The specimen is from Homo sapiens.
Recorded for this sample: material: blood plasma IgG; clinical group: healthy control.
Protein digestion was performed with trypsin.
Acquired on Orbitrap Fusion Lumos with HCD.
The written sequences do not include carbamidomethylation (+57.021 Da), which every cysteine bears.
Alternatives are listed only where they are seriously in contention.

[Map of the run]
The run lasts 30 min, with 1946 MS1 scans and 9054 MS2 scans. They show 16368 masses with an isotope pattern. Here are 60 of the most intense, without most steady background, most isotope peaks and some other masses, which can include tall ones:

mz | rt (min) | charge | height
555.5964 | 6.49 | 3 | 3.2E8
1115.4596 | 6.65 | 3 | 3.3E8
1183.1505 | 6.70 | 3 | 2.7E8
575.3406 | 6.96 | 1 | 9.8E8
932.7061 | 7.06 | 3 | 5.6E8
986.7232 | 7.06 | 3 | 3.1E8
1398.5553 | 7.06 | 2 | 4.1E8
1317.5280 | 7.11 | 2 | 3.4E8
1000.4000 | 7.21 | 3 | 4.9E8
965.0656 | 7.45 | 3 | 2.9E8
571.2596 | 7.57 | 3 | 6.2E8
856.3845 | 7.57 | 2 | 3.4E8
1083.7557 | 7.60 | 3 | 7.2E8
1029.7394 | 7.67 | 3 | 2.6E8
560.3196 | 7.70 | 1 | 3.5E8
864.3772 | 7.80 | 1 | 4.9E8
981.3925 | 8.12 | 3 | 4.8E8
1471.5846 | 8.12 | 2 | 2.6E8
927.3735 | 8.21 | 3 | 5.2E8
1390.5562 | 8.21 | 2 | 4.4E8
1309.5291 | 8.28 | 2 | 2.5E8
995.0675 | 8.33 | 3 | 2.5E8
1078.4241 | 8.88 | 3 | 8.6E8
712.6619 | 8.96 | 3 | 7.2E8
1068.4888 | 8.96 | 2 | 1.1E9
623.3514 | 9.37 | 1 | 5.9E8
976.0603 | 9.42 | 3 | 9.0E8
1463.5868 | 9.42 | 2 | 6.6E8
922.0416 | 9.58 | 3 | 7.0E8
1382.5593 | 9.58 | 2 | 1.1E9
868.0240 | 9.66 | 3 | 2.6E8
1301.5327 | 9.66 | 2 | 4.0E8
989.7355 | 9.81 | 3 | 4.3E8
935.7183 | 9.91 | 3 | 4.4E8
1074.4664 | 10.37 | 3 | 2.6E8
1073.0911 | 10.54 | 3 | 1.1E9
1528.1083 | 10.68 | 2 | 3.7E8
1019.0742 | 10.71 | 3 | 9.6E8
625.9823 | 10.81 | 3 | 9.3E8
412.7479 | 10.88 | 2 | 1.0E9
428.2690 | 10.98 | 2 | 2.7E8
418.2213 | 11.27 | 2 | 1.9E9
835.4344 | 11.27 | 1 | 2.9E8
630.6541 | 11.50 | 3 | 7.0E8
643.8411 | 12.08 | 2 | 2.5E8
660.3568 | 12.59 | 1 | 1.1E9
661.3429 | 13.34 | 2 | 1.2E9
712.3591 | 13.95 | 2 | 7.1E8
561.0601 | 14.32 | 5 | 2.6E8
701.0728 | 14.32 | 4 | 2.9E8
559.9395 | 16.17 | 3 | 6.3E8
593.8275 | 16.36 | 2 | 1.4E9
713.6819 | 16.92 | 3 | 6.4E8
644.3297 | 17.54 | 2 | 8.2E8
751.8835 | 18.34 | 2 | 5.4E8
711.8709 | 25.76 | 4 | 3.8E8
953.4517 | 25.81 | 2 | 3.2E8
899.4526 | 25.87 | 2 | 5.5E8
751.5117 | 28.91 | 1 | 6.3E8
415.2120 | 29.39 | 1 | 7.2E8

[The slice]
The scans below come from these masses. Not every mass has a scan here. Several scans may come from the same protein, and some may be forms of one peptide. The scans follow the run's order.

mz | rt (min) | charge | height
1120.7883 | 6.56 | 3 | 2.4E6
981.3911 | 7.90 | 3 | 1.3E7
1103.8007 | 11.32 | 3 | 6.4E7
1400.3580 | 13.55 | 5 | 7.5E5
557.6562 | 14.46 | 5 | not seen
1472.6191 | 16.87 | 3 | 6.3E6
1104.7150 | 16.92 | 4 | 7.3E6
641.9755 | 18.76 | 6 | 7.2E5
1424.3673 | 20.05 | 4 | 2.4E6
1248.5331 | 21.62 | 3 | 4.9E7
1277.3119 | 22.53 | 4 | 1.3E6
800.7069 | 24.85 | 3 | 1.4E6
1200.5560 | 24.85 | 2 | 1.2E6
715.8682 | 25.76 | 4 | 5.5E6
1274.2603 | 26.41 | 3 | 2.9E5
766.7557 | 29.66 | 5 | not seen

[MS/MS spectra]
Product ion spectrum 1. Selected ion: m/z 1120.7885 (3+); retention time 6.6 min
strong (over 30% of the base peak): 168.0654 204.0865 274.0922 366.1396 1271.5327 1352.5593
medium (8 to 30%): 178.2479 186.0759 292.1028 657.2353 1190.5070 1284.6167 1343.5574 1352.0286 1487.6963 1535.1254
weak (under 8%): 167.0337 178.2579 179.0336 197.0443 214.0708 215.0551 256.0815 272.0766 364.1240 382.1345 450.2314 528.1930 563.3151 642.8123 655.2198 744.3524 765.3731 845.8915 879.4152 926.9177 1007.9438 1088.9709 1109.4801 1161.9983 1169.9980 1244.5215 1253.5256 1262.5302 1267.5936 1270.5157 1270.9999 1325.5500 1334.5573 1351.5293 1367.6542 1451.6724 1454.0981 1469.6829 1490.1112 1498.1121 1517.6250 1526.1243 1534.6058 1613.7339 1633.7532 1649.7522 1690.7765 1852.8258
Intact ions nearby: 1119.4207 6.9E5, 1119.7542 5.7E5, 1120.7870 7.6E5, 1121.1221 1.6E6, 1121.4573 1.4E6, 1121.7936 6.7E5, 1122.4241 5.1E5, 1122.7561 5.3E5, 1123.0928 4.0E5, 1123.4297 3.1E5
Annotation: ox HexNAc-2H2O at 168.0654 | ox HexNAc-H2O at 186.0759 | ox HexNAc at 204.0865 | ox NeuAc-H2O at 274.0922 | ox NeuAc at 292.1028 | ox HexHexNAc at 366.1396 | y4 at 450.2314 | ox Hex2HexNAc at 528.1930 | y5 at 563.3151 | Y0^2+ at 642.8123 | ox HexHexNAcNeuAc at 657.2353 | Y1^2+ at 744.3524 | y7 at 765.3731 | Y2^2+ at 845.8915 | y8 at 879.4152 | Y3^2+ at 926.9177 | Y4^2+ at 1007.9438 | Y5^2+ at 1088.9709 | Y0 at 1284.6167 | Y1 at 1487.6963 | Y2 at 1690.7765 | Y3 at 1852.8258
Proposed peptide: YKNNSDISSTR with an N-glycan of about 2076 Da, composition not settled - 90%

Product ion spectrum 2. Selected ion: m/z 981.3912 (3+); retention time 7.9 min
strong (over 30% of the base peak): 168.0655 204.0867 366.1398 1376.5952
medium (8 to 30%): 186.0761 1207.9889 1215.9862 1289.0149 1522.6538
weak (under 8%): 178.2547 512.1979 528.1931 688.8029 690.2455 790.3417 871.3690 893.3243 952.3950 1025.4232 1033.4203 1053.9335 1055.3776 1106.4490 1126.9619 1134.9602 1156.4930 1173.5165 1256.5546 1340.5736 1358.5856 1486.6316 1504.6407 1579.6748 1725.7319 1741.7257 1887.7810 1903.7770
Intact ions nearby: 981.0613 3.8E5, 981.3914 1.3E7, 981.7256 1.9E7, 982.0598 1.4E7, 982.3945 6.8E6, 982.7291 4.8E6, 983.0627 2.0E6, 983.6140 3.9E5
Annotation: none made
Proposed peptide: unassigned

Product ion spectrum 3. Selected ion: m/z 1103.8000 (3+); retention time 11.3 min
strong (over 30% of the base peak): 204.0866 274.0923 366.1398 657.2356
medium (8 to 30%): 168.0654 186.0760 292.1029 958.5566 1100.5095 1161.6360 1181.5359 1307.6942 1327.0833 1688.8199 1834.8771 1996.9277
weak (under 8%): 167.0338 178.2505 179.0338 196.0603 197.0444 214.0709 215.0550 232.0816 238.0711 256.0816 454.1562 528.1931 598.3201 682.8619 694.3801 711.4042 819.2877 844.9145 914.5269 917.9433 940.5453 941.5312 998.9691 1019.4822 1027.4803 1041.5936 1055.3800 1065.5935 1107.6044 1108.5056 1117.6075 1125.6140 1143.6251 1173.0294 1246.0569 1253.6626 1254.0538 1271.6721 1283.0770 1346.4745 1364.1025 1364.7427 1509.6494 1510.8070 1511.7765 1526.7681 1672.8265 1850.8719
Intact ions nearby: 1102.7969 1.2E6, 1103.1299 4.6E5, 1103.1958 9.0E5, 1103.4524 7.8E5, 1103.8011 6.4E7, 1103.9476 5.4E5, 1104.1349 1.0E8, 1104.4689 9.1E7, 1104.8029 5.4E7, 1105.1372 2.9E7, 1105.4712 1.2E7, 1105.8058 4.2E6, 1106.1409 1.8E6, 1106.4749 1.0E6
Annotation: ox HexNAc-2H2O at 168.0654 | ox HexNAc-H2O at 186.0760 | ox HexNAc at 204.0866 | ox NeuAc-H2O at 274.0923 | ox NeuAc at 292.1029 | ox HexHexNAc at 366.1398 | ox Hex2HexNAc at 528.1931 | b6 at 598.3201 | ox HexHexNAcNeuAc at 657.2356 | Y2^2+ at 682.8619 | b7-NH3 at 694.3801 | b7 at 711.4042 | Y4^2+ at 844.9145 | Y0 at 958.5566 | Y1 at 1161.6360 | Y1+Fuc at 1307.6942 | Y2 at 1364.7427 | Y3 at 1526.7681 | Y4 at 1688.8199 | Y5 at 1850.8719
Proposed peptide: TPLTAN[Glycan:HexNAc4Hex5Fuc1NeuAc2]ITK - 90%

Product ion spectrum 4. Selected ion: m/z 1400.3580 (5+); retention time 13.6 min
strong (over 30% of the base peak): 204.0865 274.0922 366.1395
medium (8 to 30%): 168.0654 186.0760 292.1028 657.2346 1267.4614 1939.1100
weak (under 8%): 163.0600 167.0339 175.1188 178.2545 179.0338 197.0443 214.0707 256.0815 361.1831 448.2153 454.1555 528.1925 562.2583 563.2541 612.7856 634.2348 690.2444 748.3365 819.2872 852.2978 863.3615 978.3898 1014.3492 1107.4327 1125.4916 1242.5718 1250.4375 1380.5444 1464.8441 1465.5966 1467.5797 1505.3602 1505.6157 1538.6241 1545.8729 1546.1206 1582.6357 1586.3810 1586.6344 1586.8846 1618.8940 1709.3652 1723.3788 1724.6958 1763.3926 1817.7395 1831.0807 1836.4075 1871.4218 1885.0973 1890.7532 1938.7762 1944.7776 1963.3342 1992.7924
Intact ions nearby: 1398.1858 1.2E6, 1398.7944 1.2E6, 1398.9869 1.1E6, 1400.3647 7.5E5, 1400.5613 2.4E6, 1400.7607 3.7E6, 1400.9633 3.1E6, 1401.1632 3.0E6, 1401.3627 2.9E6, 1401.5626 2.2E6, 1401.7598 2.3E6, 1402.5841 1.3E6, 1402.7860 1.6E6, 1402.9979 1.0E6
Annotation: none made
Proposed peptide: no confident match

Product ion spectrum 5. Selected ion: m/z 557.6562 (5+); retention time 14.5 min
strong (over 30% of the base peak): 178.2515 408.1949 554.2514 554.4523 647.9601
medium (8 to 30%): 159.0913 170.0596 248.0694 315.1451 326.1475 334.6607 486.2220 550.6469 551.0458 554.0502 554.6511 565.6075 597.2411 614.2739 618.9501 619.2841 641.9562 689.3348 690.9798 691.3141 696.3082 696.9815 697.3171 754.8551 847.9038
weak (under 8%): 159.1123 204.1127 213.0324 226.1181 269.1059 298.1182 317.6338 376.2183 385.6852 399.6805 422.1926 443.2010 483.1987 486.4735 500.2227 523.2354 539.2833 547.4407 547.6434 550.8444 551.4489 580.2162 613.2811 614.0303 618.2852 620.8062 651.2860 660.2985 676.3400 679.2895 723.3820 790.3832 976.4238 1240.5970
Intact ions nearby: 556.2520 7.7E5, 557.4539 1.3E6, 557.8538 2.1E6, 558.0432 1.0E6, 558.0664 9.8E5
Annotation: Imm-W at 159.0913 | y5^3+ at 226.1181 | internal SC at 248.0694 | internal MH at 269.1059 | b2-NH3 at 298.1182 | b2 at 315.1451 | y3 at 376.2183 | b3 at 443.2010 | b4-NH3 at 483.1987 | b4 at 500.2227 | y4 at 539.2833 | prec-H2O^5+ at 554.0502 | prec-NH3^5+ at 554.2514 | prec-NH3^5+ 13C at 554.4523 | prec-NH3^5+ 13C2 at 554.6511 | y14^3+ at 565.6075 | b5-NH3 at 580.2162 | b5 at 597.2411 | y15^3+ at 618.9501 | y15^3+ 13C at 619.2841 | y10^2+ at 620.8062 | y16^3+ at 647.9601 | y5 at 676.3400 | y11^2+ at 689.3348 | b6 at 696.3082 | y17^3+ at 696.9815 | y17^3+ 13C at 697.3171 | y12^2+ at 754.8551 | y6 at 790.3832 | y14^2+ at 847.9038 | y10 at 1240.5970
Proposed peptide: WQQGN[Ammonia-loss]VFSCSVMHEALHNHYTQK - 75%

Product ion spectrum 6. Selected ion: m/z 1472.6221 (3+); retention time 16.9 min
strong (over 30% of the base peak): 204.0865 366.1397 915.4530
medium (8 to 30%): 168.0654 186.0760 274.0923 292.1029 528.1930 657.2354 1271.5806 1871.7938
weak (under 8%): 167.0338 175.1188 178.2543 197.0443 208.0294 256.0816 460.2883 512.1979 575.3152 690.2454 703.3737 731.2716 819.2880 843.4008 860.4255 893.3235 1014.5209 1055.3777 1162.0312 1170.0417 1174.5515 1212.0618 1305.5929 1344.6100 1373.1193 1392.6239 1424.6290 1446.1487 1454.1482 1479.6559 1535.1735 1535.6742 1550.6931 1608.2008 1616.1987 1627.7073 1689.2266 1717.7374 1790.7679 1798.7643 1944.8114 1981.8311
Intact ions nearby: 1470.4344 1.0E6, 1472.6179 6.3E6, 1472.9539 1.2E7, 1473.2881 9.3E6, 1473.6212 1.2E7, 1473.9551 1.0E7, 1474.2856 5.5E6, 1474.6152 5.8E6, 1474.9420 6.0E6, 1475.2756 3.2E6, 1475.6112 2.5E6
Annotation: ox HexNAc-2H2O at 168.0654 | y1 at 175.1188 | ox HexNAc-H2O at 186.0760 | ox HexNAc at 204.0865 | ox HexHexNAc at 366.1397 | y4 at 460.2883 | ox HexHexNAcFuc at 512.1979 | ox Hex2HexNAc at 528.1930 | y5 at 575.3152 | y6 at 703.3737 | b8-NH3 at 843.4008 | b8 at 860.4255 | y8 at 915.4530 | y9 at 1014.5209 | Y0^2+ at 1170.0417 | y10 at 1174.5515 | Y1^2+ at 1271.5806 | y11 at 1305.5929 | Y1+Fuc^2+ at 1344.6100 | Y2^2+ at 1373.1193 | y12 at 1392.6239 | b13 at 1424.6290 | Y2+Fuc^2+ at 1446.1487 | Y3^2+ at 1454.1482 | y13 at 1479.6559 | Y4^2+ at 1535.1735 | Y4^2+ 13C at 1535.6742 | y14 at 1550.6931 | Y5^2+ at 1616.1987
Proposed peptide: GLTFQQNASSMCVPDQDTAIR, glycosylated (about 2077 Da of glycan, composition uncertain) - 90%

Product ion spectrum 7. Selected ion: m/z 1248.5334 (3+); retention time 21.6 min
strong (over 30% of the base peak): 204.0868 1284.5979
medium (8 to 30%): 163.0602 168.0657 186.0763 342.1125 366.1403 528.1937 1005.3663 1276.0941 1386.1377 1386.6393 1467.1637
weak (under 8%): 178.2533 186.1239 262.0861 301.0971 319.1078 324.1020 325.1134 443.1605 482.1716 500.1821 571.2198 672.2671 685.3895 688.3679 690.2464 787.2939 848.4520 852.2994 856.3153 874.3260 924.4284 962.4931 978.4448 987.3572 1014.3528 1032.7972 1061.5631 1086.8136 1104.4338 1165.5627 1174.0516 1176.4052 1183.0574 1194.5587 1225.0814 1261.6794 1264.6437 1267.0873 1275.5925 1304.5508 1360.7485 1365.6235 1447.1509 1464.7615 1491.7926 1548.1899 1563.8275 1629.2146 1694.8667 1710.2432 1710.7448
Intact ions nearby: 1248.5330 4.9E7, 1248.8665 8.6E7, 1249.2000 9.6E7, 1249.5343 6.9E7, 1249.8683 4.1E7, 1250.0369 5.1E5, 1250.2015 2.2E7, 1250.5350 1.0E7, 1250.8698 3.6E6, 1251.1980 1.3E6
Annotation: ox HexNAc-2H2O at 168.0657 | ox HexNAc-H2O at 186.0763 | internal GK at 186.1239 | ox HexNAc at 204.0868 | internal TC at 262.0861 | internal GTC-H2O at 301.0971 | internal GTC at 319.1078 | y2-H2O at 324.1020 | y2 at 342.1125 | ox HexHexNAc at 366.1403 | y3 at 443.1605 | y4-H2O at 482.1716 | y4 at 500.1821 | ox Hex2HexNAc at 528.1937 | y5 at 571.2198 | y6 at 672.2671 | b7 at 685.3895 | internal PTLYNV at 688.3679 | y7 at 787.2939 | b8 at 848.4520 | y8-H2O at 856.3153 | y8 at 874.3260 | Y2^3+ at 924.4284 | b9 at 962.4931 | Y3^3+ at 978.4448 | y9-H2O at 987.3572 | y9 at 1005.3663 | b10 at 1061.5631 | y10 at 1104.4338 | Y0^2+ at 1183.0574 | b12 at 1261.6794 | Y1^2+ at 1284.5979 | y12 at 1304.5508 | b13 at 1360.7485 | Y2^2+ at 1386.1377 | Y2^2+ 13C at 1386.6393 | Y3^2+ at 1467.1637 | b14 at 1491.7926 | Y4^2+ at 1548.1899 | Y5^2+ at 1629.2146
Proposed peptide: STGKPTLYN[Glycan:HexNAc2Hex6]VSLVMSDTAGTCY - 90%

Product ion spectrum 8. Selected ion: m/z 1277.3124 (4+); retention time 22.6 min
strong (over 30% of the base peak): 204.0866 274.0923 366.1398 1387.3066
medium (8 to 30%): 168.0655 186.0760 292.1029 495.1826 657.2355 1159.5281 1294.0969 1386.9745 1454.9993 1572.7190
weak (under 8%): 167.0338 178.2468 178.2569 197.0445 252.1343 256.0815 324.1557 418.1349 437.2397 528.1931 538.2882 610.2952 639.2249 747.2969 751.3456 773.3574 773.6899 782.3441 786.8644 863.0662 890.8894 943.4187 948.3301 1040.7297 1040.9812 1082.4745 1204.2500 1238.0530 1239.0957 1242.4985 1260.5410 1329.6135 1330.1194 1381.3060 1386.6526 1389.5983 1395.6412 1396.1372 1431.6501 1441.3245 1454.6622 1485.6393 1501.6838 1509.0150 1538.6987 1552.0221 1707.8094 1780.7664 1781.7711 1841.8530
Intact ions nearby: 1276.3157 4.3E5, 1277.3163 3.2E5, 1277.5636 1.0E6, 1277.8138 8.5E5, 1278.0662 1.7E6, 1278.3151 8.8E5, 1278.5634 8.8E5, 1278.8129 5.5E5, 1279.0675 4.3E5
Annotation: none made
Proposed peptide: unidentified

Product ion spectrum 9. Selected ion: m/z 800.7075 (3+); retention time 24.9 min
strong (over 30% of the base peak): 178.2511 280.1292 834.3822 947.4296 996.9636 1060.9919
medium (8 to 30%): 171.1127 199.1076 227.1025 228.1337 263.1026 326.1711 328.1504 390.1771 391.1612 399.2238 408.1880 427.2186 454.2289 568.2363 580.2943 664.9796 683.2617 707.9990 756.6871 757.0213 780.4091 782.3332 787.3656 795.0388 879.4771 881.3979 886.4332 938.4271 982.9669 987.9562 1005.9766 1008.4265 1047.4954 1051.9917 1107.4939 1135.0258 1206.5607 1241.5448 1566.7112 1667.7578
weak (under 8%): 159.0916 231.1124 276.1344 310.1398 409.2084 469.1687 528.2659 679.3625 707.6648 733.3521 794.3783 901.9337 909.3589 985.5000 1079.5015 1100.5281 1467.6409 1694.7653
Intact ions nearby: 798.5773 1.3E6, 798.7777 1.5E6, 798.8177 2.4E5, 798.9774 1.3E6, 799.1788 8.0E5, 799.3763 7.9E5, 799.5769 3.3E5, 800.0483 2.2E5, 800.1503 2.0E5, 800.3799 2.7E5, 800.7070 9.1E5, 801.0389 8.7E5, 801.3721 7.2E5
Annotation: a2 at 171.1127 | b2 at 199.1076 | internal PE at 227.1025 | internal VQ at 228.1337 | y2-NH3 at 263.1026 | internal QF at 276.1344 | y2 at 280.1292 | b3-H2O at 310.1398 | internal PEV at 326.1711 | b3 at 328.1504 | y3-H2O at 390.1771 | y3-NH3 at 391.1612 | a4 at 399.2238 | y3 at 408.1880 | b4-H2O at 409.2084 | b4 at 427.2186 | internal PEVQ at 454.2289 | internal SHED at 469.1687 | b5 at 528.2659 | y6 at 733.3521 | b7 at 787.3656 | b15^2+ at 834.3822 | b8 at 886.4332 | b17-H2O^2+ at 938.4271 | b17^2+ at 947.4296 | b9 at 985.5000 | b18-H2O^2+ at 987.9562 | b18^2+ at 996.9636 | b19-H2O^2+ at 1051.9917 | b19^2+ at 1060.9919 | b10 at 1100.5281 | b15 at 1667.7578
Proposed peptide: TPEVTCVVVDVSHEDPEVQFN - 99%

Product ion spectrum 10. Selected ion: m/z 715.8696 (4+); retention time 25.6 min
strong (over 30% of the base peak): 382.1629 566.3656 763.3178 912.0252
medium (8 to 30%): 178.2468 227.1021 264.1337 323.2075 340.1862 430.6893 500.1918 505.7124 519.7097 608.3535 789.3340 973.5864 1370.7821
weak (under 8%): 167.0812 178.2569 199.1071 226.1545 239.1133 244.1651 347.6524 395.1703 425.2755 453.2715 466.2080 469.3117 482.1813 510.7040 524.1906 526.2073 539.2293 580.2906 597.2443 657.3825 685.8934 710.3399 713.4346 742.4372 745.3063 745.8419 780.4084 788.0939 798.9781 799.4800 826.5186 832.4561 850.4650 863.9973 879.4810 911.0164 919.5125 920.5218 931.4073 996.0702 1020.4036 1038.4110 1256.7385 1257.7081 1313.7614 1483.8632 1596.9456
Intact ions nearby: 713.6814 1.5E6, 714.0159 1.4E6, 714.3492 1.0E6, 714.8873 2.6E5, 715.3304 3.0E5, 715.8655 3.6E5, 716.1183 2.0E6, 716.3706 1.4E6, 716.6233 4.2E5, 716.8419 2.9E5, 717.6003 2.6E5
Annotation: internal PE-CO at 199.1071 | y2-H2O at 226.1545 | internal PE at 227.1021 | b2 at 239.1133 | y2 at 244.1651 | internal PPK at 323.2075 | internal PEL at 340.1862 | internal PELL at 453.2715 | y4 at 469.3117 | b4-H2O at 482.1813 | b4 at 500.1918 | b9-H2O^2+ at 510.7040 | b9^2+ at 519.7097 | internal PP[Oxidation]CPA at 539.2293 | y5 at 566.3656 | b5 at 597.2443 | y17^3+ at 608.3535 | y12^2+ at 657.3825 | y13^2+ at 685.8934 | y6 at 713.4346 | y14^2+ at 742.4372 | b13^2+ at 745.8419 | y15^2+ at 798.9781 | y15^2+ 13C at 799.4800 | y7 at 826.5186 | y17^2+ at 912.0252 | y8 at 973.5864 | y19^2+ at 996.0702 | b9-H2O at 1020.4036 | b9 at 1038.4110 | y11 at 1256.7385 | y12 at 1313.7614 | y13 at 1370.7821 | y14 at 1483.8632 | y15 at 1596.9456
Proposed peptide: THTCPP[Oxidation]CPAPELLGGPSVFLFPPKPK - 55%; alternatively THTCPPCP[Oxidation]APELLGGPSVFLFPPKPK - 10%
Too few site-determining ions to place the modification firmly.

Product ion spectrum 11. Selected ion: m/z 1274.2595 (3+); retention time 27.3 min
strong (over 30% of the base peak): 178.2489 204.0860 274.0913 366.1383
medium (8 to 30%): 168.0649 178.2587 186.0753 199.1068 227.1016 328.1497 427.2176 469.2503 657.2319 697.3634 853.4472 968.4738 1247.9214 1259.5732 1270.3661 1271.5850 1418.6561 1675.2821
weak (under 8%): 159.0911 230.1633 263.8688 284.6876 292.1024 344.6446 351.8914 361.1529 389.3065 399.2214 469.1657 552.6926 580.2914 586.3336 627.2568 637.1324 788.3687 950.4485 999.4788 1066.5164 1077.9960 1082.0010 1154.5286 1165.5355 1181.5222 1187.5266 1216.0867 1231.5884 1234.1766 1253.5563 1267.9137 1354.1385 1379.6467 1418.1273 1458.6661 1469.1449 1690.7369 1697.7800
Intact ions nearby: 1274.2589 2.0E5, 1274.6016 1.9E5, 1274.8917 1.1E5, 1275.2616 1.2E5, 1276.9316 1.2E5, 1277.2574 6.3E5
Annotation: Imm-W at 159.0911 | b2 at 199.1068 | b3 at 328.1497 | a4 at 399.2214 | b4 at 427.2176 | y4 at 469.2503 | y6 at 697.3634 | y8 at 853.4472 | y9 at 968.4738 | y18^2+ at 1082.0010 | y21-NH3^2+ at 1259.5732 | y24^2+ at 1418.6561 | y29^2+ at 1697.7800
Proposed peptide: TPEVTCVVVDVSQEDPEVQFNW[Dioxidation]YVDGVEVHNAK - 30%

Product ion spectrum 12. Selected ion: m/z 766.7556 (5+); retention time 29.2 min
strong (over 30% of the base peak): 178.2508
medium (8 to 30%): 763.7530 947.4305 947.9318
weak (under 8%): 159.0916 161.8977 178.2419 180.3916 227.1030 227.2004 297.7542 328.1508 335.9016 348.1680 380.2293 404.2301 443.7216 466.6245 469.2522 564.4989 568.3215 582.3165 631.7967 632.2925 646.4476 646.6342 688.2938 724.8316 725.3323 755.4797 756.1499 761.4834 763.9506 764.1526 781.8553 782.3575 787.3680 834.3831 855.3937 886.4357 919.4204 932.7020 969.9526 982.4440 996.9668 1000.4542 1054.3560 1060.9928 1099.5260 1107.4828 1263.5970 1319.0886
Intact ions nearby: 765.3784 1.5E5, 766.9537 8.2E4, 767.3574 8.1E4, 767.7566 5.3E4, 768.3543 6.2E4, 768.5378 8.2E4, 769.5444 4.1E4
Annotation: none made
Proposed peptide: unidentified

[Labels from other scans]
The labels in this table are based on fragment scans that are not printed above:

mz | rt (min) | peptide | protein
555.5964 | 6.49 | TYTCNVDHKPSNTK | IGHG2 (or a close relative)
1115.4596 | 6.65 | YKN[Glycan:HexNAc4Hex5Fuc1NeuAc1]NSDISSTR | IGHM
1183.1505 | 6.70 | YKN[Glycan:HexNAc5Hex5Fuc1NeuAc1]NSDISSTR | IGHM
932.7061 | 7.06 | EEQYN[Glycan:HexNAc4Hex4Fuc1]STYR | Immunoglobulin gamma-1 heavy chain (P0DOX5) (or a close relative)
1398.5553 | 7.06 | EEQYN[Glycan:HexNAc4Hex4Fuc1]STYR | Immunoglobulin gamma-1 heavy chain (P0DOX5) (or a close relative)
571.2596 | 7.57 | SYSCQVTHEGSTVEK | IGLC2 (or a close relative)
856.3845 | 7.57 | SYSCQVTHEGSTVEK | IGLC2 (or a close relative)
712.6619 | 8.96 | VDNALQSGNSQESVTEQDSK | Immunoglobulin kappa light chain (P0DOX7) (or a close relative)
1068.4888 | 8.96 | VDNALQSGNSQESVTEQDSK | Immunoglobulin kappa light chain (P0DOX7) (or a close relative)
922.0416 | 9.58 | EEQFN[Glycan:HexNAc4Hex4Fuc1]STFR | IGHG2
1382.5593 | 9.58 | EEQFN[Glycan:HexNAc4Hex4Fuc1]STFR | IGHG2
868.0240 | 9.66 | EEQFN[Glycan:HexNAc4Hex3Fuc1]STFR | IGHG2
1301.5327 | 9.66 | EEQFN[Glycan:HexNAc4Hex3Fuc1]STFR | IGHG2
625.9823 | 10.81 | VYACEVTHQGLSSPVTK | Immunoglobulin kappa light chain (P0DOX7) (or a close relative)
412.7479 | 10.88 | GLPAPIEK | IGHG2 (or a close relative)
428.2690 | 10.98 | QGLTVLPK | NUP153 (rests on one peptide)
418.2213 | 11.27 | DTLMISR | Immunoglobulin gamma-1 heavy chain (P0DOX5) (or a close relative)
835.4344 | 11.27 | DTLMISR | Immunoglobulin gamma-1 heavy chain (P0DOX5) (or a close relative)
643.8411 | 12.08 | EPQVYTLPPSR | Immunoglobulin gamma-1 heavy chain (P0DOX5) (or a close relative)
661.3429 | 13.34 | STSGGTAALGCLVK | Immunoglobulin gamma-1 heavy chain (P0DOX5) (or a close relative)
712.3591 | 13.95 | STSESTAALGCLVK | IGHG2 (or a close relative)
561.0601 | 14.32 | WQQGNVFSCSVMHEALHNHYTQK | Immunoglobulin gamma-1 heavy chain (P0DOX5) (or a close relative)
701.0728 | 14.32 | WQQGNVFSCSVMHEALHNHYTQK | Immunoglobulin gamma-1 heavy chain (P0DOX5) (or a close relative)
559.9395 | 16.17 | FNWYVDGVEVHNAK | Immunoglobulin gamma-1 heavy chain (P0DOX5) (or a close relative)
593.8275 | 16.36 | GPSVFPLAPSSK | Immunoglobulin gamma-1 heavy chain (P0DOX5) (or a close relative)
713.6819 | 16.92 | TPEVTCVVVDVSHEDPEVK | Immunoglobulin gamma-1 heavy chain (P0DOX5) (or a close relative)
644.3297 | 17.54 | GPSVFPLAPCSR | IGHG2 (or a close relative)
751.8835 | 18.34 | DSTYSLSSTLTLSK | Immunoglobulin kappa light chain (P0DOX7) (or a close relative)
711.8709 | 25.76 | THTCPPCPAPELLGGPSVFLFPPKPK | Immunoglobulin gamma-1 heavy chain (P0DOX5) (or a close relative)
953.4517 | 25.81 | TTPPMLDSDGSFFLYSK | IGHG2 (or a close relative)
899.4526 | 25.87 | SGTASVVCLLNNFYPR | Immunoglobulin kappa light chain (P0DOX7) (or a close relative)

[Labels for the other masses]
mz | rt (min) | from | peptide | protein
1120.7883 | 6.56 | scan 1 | YKNNSDISSTR plus an N-glycan near 2076 Da; its composition is open | IGHM
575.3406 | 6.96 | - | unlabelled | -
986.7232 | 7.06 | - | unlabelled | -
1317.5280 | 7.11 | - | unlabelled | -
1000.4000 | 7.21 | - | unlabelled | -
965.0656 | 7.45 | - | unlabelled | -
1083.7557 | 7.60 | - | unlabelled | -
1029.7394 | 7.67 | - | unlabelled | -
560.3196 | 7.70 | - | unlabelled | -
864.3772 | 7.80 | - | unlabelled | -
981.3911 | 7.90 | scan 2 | unlabelled | -
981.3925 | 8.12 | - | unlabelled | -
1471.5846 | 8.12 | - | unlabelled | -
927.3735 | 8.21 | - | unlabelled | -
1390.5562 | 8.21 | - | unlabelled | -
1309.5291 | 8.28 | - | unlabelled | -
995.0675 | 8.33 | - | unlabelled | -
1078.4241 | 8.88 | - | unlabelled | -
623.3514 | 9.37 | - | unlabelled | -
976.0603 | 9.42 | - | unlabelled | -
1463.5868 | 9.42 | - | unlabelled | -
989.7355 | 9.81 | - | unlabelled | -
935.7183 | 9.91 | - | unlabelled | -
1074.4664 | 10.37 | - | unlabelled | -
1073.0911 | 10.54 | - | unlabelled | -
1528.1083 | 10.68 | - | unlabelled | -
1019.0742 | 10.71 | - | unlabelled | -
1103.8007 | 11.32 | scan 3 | TPLTAN[Glycan:HexNAc4Hex5Fuc1NeuAc2]ITK | Immunoglobulin alpha-2 heavy chain (P0DOX2) (or a close relative)
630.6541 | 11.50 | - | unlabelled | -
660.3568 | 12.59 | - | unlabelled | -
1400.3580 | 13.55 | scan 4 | unlabelled | -
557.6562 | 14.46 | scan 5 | WQQGN[Ammonia-loss]VFSCSVMHEALHNHYTQK (uncertain) | Immunoglobulin gamma-1 heavy chain (P0DOX5) (or a close relative), if the peptide is right
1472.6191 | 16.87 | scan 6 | GLTFQQNASSMCVPDQDTAIR, glycosylated (about 2077 Da of glycan, composition uncertain) | IGHM (or a close relative)
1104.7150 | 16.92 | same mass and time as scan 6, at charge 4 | GLTFQQNASSMCVPDQDTAIR with an N-glycan of about 2077 Da, composition not settled | IGHM (or a close relative)
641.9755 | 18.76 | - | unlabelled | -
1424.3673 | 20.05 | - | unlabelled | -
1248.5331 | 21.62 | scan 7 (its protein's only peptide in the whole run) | STGKPTLYN[Glycan:HexNAc2Hex6]VSLVMSDTAGTCY | Immunoglobulin mu heavy chain (P0DOX6) (rests on one peptide)
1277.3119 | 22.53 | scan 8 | unlabelled | -
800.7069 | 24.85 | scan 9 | TPEVTCVVVDVSHEDPEVQFN | IGHG2
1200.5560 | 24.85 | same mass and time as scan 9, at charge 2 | TPEVTCVVVDVSHEDPEVQFN | IGHG2
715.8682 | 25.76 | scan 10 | THTCPP[Oxidation]CPAPELLGGPSVFLFPPKPK (uncertain) | Immunoglobulin gamma-1 heavy chain (P0DOX5) (or a close relative), if the peptide is right
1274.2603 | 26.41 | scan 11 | TPEVTCVVVDVSQEDPEVQFNW[Dioxidation]YVDGVEVHNAK (only a guess) | IGHG4, if the peptide is right
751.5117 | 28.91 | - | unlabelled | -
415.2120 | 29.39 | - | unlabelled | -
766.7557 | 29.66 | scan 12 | unlabelled | -

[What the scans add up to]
- Scans 1 and 6: 2 peptides of Immunoglobulin heavy constant mu (IGHM, P01871). These scans cover residues 44-54 and 203-223 of its 474 residues. 1 of the peptides could also come from a close relative.